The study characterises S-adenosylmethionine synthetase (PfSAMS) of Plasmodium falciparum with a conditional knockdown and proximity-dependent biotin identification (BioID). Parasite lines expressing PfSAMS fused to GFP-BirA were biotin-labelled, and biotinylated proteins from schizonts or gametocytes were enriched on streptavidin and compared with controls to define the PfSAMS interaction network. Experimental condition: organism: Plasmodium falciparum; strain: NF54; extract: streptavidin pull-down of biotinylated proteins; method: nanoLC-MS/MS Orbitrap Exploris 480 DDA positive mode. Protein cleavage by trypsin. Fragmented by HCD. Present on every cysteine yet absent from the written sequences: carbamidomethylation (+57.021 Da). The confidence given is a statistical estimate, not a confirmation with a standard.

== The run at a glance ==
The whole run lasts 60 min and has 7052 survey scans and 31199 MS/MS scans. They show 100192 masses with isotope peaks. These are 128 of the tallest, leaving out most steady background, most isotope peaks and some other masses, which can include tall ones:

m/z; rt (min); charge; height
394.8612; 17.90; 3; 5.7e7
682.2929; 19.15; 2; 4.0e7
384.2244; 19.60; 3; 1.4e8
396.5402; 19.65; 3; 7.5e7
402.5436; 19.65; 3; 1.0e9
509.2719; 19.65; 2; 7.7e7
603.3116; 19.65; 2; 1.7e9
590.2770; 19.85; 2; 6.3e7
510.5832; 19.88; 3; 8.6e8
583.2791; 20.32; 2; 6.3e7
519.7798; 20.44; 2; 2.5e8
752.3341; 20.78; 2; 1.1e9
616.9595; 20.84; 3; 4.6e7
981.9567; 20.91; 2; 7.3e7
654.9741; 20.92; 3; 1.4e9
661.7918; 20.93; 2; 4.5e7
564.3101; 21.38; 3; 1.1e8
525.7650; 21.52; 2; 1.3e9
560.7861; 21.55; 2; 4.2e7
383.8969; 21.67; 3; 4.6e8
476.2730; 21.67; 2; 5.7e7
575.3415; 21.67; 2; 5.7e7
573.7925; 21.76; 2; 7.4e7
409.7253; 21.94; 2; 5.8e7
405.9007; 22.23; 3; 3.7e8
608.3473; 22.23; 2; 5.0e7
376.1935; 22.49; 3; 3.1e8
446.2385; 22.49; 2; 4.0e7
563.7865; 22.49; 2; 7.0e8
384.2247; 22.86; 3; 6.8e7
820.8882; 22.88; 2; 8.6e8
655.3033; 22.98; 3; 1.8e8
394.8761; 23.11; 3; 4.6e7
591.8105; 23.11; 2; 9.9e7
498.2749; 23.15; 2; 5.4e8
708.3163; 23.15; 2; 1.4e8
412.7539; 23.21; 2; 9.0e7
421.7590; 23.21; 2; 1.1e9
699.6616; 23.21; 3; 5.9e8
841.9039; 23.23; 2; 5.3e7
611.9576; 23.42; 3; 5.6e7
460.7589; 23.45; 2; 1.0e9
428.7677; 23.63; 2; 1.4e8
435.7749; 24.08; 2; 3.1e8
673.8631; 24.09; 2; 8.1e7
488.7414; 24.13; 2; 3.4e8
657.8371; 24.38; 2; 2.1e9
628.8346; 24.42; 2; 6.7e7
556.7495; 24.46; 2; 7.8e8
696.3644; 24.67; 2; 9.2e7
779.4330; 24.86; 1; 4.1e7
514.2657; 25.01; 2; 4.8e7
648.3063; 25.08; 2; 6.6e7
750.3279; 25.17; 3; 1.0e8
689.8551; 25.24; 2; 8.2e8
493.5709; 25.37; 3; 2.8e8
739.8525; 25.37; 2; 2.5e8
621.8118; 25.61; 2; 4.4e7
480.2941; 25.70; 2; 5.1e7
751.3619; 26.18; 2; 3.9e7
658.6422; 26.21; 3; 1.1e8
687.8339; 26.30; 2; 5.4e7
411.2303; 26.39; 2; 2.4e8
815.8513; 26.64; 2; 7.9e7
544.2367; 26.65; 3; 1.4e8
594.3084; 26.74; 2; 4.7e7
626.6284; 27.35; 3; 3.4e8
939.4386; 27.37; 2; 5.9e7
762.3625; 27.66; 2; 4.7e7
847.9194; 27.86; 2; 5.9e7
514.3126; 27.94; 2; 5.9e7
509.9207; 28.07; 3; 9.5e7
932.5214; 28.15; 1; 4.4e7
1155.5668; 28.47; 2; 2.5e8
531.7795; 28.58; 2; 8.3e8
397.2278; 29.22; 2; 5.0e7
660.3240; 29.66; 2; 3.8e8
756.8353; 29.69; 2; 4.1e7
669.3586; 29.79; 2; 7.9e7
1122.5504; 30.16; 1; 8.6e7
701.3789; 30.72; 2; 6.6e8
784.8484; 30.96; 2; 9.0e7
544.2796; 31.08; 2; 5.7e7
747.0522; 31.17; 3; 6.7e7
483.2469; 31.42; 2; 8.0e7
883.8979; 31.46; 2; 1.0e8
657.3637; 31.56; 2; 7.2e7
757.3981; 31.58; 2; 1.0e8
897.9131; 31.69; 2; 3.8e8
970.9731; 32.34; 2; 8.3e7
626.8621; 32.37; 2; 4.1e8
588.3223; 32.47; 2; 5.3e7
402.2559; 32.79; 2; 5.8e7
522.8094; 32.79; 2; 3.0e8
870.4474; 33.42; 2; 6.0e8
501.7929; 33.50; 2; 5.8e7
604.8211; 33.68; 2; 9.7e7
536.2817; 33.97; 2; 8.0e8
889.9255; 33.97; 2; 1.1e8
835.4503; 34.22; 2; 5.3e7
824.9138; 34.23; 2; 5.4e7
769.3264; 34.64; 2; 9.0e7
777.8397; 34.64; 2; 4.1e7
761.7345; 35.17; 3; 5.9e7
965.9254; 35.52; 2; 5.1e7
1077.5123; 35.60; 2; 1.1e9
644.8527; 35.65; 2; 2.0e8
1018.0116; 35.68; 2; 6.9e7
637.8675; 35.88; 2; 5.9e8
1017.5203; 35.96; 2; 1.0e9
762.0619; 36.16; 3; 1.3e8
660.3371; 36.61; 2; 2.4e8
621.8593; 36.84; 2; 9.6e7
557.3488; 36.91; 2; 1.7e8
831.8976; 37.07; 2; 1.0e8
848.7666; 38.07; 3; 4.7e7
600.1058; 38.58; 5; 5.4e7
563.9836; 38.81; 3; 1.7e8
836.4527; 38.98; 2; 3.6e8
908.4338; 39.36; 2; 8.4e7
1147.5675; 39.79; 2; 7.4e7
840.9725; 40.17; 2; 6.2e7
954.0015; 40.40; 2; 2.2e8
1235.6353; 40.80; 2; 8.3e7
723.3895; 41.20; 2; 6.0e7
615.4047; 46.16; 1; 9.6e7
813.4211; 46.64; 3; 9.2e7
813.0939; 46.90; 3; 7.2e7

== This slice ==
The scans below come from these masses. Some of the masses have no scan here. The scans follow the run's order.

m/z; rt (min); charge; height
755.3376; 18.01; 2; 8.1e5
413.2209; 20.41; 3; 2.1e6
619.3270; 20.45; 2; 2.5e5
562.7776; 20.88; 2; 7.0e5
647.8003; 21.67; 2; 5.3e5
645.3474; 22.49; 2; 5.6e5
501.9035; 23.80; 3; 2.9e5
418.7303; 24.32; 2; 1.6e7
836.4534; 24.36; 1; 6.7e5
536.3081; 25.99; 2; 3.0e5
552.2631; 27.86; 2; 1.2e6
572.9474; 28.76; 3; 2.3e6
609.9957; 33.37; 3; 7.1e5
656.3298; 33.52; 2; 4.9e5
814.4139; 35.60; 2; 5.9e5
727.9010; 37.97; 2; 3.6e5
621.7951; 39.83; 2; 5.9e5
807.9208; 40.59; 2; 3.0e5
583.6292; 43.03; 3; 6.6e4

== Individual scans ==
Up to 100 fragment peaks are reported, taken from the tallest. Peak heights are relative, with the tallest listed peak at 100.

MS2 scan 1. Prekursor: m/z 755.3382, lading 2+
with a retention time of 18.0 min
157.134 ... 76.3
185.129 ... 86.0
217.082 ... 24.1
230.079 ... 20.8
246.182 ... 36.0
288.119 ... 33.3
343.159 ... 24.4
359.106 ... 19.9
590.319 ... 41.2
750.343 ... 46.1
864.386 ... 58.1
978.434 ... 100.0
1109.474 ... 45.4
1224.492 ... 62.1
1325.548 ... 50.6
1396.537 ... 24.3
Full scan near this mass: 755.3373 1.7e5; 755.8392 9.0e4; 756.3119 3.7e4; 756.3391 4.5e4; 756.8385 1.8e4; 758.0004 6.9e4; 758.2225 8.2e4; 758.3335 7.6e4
What each peak is: 246.182 [y2], 590.319 [y6], 750.343 [y7], 864.386 [y8], 978.434 [y9], 1109.474 [y10], 1224.492 [y11], 1325.548 [y12], 185.129 [b2], 157.134 [a2], 217.082 [int TD], 288.119 [int ATD]
Ranked matches: {"IATDMNNCSGAEVK": "firm"}

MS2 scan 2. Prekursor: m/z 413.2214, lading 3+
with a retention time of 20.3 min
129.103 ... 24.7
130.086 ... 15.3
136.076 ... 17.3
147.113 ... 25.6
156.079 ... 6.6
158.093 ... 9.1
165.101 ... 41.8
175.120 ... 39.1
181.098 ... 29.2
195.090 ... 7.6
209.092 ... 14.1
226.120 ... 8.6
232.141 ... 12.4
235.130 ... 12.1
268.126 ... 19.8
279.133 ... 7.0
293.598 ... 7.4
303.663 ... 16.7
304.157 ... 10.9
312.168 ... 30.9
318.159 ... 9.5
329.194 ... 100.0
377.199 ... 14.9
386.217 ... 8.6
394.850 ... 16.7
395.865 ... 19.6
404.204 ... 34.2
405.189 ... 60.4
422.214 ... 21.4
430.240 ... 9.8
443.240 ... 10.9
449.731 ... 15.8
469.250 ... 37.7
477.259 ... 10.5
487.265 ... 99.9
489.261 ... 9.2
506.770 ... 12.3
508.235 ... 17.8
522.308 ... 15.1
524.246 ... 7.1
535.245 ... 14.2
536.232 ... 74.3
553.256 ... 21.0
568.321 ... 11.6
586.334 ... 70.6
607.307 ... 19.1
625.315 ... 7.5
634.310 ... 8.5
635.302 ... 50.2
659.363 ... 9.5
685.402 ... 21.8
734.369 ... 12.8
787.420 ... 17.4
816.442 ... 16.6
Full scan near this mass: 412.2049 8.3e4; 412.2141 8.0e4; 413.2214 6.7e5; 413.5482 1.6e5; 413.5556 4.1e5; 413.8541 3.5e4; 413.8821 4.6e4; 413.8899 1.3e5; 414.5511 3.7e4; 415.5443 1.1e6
What each peak is: 175.120 [y1], 232.141 [y2], 329.194 [y3], 165.101 [y3++], 430.240 [y4], 487.265 [y5], 586.334 [y6], 685.402 [y7], 816.442 [y8], 477.259 [y9++], 422.214 [b4], 553.256 [b5], 312.168 [y3-NH3], 469.250 [y5-H2O], 235.130 [y5-H2O++], 568.321 [y6-H2O], 268.126 [b3-NH3], 404.204 [b4-H2O], 405.189 [b4-NH3], 535.245 [b5-H2O], 536.232 [b5-NH3], 634.310 [b6-H2O], 635.302 [b6-NH3], 734.369 [b7-NH3], 158.093 [a2]
Ranked matches: {"QGVHMVVGTPGR": "firm"}

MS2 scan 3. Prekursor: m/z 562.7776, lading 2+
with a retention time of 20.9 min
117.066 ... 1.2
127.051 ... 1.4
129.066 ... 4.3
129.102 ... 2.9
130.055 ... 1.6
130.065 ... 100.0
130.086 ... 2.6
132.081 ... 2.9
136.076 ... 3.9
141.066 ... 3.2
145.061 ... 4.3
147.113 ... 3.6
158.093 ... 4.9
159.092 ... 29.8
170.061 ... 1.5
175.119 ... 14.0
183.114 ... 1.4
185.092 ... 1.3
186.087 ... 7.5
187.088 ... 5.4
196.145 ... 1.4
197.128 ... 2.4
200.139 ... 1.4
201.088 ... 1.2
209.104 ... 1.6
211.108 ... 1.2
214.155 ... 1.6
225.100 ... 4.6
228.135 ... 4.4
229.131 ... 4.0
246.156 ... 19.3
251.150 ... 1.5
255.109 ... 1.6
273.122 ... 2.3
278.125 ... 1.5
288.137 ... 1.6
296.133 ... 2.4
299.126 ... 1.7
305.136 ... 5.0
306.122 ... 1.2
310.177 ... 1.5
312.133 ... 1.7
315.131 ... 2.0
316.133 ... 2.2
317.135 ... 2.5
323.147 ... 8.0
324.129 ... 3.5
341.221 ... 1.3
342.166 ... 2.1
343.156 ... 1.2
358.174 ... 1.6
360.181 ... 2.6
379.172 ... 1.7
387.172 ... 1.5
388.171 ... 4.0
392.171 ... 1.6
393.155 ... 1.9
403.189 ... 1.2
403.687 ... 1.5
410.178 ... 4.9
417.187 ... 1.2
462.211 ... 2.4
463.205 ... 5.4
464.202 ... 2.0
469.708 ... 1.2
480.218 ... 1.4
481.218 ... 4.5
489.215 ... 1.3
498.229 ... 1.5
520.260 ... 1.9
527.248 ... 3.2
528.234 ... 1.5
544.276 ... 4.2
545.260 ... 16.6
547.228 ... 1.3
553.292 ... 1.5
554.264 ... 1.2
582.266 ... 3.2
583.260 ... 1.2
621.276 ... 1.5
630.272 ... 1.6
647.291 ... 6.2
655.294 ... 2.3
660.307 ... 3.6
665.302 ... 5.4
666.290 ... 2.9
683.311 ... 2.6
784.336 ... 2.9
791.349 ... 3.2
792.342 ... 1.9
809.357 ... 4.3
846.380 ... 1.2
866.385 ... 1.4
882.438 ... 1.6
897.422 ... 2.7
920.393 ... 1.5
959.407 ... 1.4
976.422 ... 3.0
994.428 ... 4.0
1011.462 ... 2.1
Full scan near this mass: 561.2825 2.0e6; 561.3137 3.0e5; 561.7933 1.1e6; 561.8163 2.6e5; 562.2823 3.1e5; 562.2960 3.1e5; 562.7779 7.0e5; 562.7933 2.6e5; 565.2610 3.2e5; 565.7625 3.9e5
What each peak is: 147.113 [y1], 310.177 [y2], 655.294 [y5], 784.336 [y6], 897.422 [y7], 1011.462 [y8], 228.135 [b2], 341.221 [b3], 129.102 [y1-H2O], 130.086 [y1-NH3], 994.428 [y8-NH3], 211.108 [b2-NH3], 200.139 [a2], 554.264 [precursor-NH3++], 136.076 [imm. Y]
Ranked matches: {"INIESEEYK": "good"}

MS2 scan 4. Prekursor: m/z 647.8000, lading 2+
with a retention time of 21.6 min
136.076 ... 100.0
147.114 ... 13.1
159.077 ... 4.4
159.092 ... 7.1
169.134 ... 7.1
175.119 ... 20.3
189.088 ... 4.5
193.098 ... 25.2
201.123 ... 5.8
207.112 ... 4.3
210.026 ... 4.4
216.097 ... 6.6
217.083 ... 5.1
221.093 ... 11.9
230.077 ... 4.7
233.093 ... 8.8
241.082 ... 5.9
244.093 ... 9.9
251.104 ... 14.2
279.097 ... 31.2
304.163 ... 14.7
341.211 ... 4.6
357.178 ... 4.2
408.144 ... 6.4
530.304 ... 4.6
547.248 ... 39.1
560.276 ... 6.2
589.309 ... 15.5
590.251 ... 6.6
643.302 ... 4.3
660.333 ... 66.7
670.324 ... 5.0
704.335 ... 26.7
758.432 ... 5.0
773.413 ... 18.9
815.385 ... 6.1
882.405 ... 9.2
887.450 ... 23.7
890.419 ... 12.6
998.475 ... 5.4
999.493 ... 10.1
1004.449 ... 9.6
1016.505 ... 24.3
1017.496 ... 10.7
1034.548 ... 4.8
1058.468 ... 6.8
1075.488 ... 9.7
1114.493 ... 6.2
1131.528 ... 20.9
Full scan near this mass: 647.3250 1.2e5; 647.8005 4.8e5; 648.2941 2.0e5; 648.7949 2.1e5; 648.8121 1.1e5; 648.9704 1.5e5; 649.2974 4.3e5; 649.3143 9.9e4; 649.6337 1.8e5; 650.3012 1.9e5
What each peak is: 175.119 [y1], 304.163 [y2], 547.248 [y4], 660.333 [y5], 773.413 [y6], 887.450 [y7], 1016.505 [y8], 1131.528 [y9], 279.097 [b2], 408.144 [b3], 643.302 [y5-NH3], 998.475 [y8-H2O], 999.493 [y8-NH3], 1114.493 [y9-NH3], 251.104 [a2], 216.097 [int EN-CO], 244.093 [int EN], 357.178 [int ENI], 136.076 [imm. Y]
Ranked matches: {"YDENIINEER": "firm"}

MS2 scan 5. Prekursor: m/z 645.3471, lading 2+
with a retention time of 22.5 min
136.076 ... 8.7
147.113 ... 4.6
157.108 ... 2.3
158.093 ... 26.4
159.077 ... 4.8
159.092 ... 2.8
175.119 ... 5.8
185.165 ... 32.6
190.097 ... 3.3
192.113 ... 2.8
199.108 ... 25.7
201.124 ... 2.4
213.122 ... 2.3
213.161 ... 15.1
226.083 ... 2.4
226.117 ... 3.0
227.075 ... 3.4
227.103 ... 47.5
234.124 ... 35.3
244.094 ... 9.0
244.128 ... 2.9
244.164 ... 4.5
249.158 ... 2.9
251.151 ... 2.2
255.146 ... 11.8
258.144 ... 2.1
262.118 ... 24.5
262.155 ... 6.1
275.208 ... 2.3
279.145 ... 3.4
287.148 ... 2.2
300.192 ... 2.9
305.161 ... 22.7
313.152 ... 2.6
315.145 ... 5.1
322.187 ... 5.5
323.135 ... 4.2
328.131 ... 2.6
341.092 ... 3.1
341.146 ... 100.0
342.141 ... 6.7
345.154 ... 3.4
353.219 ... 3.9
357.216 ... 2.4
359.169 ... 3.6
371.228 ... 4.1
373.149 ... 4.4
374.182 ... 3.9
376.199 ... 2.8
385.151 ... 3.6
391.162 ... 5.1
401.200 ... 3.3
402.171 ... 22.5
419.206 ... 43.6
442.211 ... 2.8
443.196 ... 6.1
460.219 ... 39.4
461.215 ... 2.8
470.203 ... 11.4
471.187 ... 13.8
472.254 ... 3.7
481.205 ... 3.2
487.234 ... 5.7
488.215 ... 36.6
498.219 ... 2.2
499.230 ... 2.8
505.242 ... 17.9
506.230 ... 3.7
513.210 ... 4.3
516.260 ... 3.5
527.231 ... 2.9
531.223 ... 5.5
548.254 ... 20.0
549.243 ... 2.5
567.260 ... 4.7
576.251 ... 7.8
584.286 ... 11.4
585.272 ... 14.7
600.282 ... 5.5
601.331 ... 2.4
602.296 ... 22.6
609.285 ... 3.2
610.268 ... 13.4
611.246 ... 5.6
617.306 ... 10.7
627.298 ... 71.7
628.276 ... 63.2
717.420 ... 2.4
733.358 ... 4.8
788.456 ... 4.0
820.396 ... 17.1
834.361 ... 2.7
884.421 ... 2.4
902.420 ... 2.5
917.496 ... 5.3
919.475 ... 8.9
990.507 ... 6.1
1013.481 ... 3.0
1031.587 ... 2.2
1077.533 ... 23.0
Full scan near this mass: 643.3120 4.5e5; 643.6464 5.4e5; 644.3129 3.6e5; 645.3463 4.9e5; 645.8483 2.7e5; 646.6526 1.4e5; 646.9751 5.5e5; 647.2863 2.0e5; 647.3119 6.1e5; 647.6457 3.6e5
What each peak is: 147.113 [y1], 244.164 [y2], 472.254 [y4], 733.358 [y6], 820.396 [y7], 919.475 [y8], 990.507 [y9], 1077.533 [y10], 213.161 [b2], 300.192 [b3], 371.228 [b4], 602.296 [y5-NH3], 902.420 [y8-NH3], 487.234 [y9-NH3++], 353.219 [b4-H2O], 185.165 [a2]
Ranked matches: {"IVSAVSNFNNPK": "good"}

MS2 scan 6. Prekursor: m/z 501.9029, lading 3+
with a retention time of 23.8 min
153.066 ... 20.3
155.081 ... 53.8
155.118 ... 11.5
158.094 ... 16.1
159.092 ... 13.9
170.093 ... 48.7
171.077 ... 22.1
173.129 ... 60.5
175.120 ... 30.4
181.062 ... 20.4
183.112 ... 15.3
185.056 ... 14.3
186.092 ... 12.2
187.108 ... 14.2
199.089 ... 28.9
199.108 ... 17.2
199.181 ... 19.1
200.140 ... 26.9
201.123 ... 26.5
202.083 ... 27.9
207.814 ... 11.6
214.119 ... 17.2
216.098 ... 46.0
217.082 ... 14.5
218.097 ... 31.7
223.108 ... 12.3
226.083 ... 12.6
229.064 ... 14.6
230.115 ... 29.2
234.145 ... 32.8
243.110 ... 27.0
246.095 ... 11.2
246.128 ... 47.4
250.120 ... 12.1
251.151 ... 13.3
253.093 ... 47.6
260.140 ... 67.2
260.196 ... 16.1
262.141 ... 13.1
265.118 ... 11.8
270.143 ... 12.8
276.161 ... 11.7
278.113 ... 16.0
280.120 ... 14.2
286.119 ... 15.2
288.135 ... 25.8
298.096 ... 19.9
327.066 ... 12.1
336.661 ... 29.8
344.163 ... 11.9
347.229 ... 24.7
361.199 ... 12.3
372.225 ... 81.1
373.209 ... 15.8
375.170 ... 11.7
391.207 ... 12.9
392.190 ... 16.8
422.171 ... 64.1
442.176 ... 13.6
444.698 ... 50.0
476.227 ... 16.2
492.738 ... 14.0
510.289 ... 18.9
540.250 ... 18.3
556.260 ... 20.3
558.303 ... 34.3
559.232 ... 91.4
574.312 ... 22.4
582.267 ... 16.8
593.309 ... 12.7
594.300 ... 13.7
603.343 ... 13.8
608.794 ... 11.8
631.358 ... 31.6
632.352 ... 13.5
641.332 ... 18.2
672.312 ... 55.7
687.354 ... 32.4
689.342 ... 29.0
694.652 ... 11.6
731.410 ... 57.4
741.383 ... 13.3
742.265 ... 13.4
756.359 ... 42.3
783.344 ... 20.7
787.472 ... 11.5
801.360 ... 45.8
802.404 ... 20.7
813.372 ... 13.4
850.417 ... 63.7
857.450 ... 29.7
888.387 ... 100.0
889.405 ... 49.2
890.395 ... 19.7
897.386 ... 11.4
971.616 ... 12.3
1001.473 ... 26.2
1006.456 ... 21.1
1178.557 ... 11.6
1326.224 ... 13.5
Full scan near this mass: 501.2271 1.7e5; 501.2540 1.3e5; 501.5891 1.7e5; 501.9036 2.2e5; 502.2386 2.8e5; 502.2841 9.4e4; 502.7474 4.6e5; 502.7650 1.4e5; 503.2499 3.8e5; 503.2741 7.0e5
What each peak is: -
Ranked matches: none found

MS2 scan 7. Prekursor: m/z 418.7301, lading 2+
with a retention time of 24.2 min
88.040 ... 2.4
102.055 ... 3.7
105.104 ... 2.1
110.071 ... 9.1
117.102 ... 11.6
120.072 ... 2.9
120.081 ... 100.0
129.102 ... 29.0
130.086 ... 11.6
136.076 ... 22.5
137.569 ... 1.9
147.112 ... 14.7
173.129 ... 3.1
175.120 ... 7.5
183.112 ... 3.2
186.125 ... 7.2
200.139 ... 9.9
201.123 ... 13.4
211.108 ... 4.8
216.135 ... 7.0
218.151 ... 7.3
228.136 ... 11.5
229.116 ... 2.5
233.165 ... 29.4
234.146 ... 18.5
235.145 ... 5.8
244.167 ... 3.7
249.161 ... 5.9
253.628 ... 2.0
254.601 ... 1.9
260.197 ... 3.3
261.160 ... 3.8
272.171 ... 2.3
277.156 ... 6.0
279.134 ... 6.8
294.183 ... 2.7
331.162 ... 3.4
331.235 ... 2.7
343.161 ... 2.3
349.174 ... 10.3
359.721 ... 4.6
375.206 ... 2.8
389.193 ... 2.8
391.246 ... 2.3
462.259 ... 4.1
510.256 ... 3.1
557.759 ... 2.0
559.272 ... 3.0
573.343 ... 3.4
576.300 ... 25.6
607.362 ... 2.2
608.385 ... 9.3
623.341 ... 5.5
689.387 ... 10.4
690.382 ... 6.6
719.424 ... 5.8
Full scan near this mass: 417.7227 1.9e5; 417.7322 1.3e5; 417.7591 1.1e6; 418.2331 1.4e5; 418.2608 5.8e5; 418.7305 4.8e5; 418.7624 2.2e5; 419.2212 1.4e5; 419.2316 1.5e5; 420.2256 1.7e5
What each peak is: 147.112 [y1], 234.146 [y2], 349.174 [y3], 462.259 [y4], 576.300 [y5], 689.387 [y6], 261.160 [b2], 375.206 [b3], 129.102 [y1-H2O], 130.086 [y1-NH3], 216.135 [y2-H2O], 331.162 [y3-H2O], 559.272 [y5-NH3], 233.165 [a2], 200.139 [int LN-CO], 228.136 [int LN], 343.161 [int NID], 88.040 [imm. D], 120.081 [imm. F]
Ranked matches: {"FLNIDSK": "firm"}

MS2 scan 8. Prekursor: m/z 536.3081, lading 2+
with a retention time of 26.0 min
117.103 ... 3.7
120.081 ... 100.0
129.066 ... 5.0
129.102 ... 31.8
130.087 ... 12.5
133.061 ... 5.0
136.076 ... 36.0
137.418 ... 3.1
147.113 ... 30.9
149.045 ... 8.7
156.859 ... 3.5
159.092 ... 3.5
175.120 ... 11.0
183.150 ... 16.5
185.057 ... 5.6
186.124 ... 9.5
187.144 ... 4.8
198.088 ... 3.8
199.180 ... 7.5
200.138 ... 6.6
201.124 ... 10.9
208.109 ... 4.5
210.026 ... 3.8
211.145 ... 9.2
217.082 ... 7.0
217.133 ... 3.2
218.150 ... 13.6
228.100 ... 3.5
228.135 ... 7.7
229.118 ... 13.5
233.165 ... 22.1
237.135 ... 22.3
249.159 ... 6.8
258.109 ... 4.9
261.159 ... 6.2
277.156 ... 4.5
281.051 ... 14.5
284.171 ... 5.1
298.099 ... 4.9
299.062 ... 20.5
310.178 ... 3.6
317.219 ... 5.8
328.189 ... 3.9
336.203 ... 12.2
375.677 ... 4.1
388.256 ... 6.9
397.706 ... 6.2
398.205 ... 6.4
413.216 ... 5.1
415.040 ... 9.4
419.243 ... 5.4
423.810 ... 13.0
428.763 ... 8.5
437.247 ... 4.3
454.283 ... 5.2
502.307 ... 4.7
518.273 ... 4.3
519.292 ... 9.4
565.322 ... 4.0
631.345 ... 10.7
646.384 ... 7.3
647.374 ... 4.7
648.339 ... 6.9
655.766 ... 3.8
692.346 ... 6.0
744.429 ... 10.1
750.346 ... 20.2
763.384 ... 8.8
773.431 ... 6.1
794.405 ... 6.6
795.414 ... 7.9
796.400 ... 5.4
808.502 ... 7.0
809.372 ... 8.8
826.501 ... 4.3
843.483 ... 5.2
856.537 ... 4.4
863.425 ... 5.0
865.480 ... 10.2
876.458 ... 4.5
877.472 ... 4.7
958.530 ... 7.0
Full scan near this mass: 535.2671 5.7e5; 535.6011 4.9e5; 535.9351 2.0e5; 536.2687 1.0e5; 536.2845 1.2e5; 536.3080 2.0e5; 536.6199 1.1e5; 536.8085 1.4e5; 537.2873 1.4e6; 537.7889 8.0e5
What each peak is: 147.113 [y1], 388.256 [y3], 502.307 [y4], 631.345 [y5], 744.429 [y6], 843.483 [y7], 958.530 [y8], 229.118 [b2], 328.189 [b3], 129.102 [y1-H2O], 130.087 [y1-NH3], 310.178 [b3-H2O], 794.405 [b7-H2O], 201.124 [a2]
Ranked matches: {"IDVLENQIK": "firm"}
Another precursor seems to contribute: VHVTQEDFEMAVAK, charge 3, m/z 535.26; its peaks: 218.150 [y2], 237.135 [b2], 317.219 [y3], 336.203 [b3], 648.339 [y6], 795.414 [y7]

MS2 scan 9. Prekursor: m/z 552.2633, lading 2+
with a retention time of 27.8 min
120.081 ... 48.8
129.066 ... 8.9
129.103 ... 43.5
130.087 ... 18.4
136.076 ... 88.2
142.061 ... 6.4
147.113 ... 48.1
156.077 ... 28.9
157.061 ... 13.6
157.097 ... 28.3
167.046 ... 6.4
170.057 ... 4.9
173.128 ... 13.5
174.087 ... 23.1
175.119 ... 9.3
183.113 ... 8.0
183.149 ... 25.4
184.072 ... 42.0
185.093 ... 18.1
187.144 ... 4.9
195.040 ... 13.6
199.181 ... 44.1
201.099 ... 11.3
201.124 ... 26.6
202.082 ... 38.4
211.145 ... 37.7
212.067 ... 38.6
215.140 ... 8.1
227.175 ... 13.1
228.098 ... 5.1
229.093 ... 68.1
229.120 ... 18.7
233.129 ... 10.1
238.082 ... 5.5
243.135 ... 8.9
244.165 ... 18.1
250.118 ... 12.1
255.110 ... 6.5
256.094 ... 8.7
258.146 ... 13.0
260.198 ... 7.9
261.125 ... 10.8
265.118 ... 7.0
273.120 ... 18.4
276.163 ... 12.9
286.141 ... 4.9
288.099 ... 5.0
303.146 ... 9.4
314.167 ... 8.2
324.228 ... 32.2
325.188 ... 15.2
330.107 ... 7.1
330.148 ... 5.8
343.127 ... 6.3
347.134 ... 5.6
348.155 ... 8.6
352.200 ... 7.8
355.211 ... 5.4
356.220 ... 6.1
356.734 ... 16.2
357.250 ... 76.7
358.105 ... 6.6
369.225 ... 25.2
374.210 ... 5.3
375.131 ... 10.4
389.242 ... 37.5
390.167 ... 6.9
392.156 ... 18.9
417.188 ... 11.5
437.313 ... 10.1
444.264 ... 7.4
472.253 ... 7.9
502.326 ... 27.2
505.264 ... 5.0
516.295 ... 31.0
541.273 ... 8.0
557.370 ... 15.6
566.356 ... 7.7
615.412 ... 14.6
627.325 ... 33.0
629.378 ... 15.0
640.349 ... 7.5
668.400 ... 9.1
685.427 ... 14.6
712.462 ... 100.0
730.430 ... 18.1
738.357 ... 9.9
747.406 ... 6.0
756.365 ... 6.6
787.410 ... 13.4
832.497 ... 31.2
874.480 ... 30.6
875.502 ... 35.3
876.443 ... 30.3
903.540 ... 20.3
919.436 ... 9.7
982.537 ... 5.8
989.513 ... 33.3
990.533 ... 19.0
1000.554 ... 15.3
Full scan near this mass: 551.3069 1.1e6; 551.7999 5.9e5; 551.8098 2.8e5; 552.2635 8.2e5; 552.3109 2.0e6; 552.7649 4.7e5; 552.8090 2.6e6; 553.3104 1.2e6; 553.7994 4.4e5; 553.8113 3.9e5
What each peak is: -
Ranked matches: unassigned
A peptide near this m/z would explain some peaks: IDGSTIFPPR, charge 2, m/z 551.80; its peaks: 175.119 [y1], 229.120 [b2], 286.141 [b3], 369.225 [y3], 516.295 [y4], 629.378 [y5], 874.480 [y8]

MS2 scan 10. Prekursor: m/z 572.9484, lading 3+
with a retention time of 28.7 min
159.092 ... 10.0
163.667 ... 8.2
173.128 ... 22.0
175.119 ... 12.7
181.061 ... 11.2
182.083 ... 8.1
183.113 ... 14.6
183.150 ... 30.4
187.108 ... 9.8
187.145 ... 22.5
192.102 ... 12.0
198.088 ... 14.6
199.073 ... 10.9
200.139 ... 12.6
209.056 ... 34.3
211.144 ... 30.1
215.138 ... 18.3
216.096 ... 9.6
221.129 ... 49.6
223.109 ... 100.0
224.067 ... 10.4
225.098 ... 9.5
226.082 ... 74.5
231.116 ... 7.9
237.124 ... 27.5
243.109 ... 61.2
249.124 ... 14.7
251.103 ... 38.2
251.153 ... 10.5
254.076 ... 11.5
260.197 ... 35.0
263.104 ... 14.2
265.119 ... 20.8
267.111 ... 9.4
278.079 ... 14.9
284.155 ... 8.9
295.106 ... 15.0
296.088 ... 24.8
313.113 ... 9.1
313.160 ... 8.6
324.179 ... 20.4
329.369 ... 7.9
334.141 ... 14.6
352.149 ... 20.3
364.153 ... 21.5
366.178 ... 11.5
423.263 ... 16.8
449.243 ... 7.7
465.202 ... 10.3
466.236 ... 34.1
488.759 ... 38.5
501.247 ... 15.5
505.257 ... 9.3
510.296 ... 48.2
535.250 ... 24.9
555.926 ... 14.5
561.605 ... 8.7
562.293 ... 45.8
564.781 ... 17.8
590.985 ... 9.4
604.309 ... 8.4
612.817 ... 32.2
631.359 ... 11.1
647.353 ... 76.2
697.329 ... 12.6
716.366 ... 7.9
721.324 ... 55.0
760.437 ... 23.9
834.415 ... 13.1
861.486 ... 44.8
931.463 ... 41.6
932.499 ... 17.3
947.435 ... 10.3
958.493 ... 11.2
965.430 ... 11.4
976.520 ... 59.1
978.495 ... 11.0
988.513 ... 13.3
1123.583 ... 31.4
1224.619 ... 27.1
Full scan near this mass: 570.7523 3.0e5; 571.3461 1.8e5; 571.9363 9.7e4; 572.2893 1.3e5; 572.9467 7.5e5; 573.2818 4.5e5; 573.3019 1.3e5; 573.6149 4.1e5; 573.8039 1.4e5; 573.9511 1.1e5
What each peak is: 260.197 [y2], 423.263 [y3], 510.296 [y4], 647.353 [y5], 324.179 [y5++], 760.437 [y6], 861.486 [y7], 976.520 [y8], 488.759 [y8++], 1123.583 [y9], 562.293 [y9++], 1224.619 [y10], 612.817 [y10++], 243.109 [b2], 958.493 [y8-H2O], 604.309 [y10-NH3++], 225.098 [b2-H2O], 226.082 [b2-NH3], 313.113 [b3-NH3], 334.141 [int SYT-H2O], 352.149 [int SYT], 364.153 [int TFD], 465.202 [int TFDT], 501.247 [int IHSY]
Ranked matches: {"NQSYTFDTIHSYIK": "firm"}

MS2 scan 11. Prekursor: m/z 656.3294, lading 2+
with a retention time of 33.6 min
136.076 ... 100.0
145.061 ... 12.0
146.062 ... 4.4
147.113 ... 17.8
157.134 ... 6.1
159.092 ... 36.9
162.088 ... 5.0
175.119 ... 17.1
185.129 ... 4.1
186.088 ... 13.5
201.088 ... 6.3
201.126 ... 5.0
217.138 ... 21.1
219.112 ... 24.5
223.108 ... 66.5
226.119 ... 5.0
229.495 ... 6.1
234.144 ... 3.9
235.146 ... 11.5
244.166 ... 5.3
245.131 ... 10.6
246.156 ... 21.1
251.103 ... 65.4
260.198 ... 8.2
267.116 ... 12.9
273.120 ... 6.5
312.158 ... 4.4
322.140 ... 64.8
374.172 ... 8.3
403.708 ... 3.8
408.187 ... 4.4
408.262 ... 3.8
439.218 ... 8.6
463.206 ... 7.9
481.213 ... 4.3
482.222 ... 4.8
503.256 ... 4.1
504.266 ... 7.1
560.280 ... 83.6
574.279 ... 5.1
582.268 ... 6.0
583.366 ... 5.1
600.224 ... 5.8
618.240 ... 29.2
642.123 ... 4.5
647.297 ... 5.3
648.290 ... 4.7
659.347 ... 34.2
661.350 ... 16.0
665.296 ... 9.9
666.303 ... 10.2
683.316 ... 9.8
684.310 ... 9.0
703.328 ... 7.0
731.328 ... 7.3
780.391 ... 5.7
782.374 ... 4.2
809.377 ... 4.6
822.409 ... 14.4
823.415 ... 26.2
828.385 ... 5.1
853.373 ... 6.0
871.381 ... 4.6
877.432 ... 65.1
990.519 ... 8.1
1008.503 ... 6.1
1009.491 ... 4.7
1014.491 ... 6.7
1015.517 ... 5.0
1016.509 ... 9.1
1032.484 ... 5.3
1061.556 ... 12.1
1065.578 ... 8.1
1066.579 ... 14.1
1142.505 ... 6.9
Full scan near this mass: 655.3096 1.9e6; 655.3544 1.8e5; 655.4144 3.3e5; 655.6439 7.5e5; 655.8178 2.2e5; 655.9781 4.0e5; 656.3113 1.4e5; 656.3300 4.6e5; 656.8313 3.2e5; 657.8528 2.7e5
What each peak is: 147.113 [y1], 260.198 [y2], 504.266 [y4], 877.432 [y7], 439.218 [y7++], 990.519 [y8], 1061.556 [y9], 251.103 [b2], 322.140 [b3], 223.108 [a2], 374.172 [int PFE], 618.240 [int PFEED], 731.328 [int PFEEDI], 136.076 [imm. Y]
Ranked matches: {"SYALPFEEDIK": "firm"}

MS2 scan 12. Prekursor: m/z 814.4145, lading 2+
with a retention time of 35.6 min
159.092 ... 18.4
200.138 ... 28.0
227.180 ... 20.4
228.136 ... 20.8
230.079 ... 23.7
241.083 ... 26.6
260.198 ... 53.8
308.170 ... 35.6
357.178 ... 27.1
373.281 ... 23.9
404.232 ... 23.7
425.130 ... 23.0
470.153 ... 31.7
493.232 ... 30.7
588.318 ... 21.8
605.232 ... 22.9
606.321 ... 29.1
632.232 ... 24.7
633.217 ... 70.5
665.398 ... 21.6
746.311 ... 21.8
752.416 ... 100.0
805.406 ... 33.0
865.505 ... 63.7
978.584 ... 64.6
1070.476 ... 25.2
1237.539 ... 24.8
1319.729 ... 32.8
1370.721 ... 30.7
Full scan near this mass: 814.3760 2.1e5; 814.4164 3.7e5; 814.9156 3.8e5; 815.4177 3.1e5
What each peak is: 260.198 [y2], 373.281 [y3], 665.398 [y5], 752.416 [y6], 865.505 [y7], 978.584 [y8], 1370.721 [y11], 241.083 [b2-NH3], 470.153 [b4-NH3], 632.232 [b5-H2O], 633.217 [b5-NH3], 746.311 [b6-NH3], 1237.539 [b10-H2O], 805.406 [precursor-H2O++], 230.079 [int DN], 493.232 [int ISYE]
Ranked matches: {"QEDNYLISYEILK": "firm"}

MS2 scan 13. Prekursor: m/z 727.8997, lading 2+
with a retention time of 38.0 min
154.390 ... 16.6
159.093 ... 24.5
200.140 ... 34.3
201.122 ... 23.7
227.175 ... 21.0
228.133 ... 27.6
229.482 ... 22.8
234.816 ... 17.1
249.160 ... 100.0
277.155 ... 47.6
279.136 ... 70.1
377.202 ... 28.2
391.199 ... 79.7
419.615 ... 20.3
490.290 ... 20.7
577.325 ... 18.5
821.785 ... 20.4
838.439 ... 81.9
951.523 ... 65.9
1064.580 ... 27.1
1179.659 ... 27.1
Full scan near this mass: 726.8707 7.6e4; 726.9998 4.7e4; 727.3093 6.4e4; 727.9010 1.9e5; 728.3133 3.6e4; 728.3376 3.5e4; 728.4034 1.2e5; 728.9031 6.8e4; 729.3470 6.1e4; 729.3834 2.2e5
What each peak is: 377.202 [y3], 490.290 [y4], 577.325 [y5], 838.439 [y7], 951.523 [y8], 1064.580 [y9], 277.155 [b2], 391.199 [b3], 249.160 [a2], 227.175 [int LI]
Ranked matches: {"LYNLINFSIETK": "firm"}

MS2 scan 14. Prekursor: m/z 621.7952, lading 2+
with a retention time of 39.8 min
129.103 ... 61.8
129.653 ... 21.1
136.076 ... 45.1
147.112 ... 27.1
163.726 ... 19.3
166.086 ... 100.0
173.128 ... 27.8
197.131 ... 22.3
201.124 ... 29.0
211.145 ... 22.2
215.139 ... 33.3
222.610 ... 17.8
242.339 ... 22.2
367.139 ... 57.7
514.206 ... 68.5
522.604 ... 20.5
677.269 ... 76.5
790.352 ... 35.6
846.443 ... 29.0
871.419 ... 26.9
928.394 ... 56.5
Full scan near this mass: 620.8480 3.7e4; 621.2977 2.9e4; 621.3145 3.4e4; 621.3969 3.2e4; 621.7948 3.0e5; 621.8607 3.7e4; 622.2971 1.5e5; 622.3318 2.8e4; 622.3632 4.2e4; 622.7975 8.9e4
What each peak is: 166.086 [y1], 367.139 [b3], 514.206 [b4], 677.269 [b5], 790.352 [b6], 173.128 [int IS-CO], 201.124 [int IS], 136.076 [imm. Y]
Ranked matches: {"DNHFYISSIF": "firm"}

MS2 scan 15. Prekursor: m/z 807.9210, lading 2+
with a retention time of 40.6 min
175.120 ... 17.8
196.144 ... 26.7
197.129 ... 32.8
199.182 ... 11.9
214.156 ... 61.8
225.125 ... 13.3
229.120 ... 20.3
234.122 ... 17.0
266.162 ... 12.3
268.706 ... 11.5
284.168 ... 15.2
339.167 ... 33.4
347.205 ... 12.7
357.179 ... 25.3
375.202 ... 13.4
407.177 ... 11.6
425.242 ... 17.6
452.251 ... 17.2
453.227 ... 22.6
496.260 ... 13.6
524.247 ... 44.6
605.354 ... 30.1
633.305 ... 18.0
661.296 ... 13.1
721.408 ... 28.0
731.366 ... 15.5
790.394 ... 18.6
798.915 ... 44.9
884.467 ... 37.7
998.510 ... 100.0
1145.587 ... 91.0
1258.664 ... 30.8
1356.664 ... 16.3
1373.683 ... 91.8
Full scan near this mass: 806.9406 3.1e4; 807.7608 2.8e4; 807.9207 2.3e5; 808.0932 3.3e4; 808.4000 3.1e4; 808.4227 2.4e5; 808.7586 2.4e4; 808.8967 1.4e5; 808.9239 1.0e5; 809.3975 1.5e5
What each peak is: 175.120 [y1], 347.205 [y3], 721.408 [y6], 884.467 [y7], 998.510 [y8], 1145.587 [y9], 1258.664 [y10], 1373.683 [y11], 357.179 [b3], 731.366 [b6], 1356.664 [y11-NH3], 225.125 [b2-NH3], 339.167 [b3-H2O], 452.251 [b4-H2O], 214.156 [a2], 798.915 [precursor-H2O++], 229.120 [int ID], 375.202 [int LFN]
Ranked matches: {"QIDLFNYNFITAR": "firm"}

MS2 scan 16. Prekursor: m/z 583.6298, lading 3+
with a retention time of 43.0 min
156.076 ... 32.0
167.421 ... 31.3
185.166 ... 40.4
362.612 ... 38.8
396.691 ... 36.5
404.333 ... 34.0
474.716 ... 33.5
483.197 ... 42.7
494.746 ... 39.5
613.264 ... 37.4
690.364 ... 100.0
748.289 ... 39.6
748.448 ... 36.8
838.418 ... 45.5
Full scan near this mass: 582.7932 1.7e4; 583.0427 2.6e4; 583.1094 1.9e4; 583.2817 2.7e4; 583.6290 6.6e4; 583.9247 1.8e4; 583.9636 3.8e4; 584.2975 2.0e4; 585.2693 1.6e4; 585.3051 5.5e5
What each peak is: 690.364 [y6], 748.289 [b8]
Ranked matches: {"CGDGTTGVVVLAAEMLR": "tentative"}

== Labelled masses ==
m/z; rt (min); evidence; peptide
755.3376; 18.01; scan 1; IATDMNNCSGAEVK
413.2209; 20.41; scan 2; QGVHMVVGTPGR
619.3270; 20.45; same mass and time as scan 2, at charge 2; QGVHMVVGTPGR
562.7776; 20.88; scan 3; INIESEEYK
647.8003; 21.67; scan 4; YDENIINEER
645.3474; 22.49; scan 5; IVSAVSNFNNPK
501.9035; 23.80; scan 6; unassigned
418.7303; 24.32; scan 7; FLNIDSK
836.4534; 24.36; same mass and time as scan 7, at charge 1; FLNIDSK
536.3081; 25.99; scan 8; IDVLENQIK
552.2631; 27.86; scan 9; unassigned
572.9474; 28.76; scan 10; NQSYTFDTIHSYIK
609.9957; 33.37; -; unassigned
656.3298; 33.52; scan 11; SYALPFEEDIK
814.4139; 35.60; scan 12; QEDNYLISYEILK
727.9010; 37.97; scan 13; LYNLINFSIETK
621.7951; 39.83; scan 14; DNHFYISSIF
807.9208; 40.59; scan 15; QIDLFNYNFITAR
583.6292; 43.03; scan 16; CGDGTTGVVVLAAEMLR (uncertain)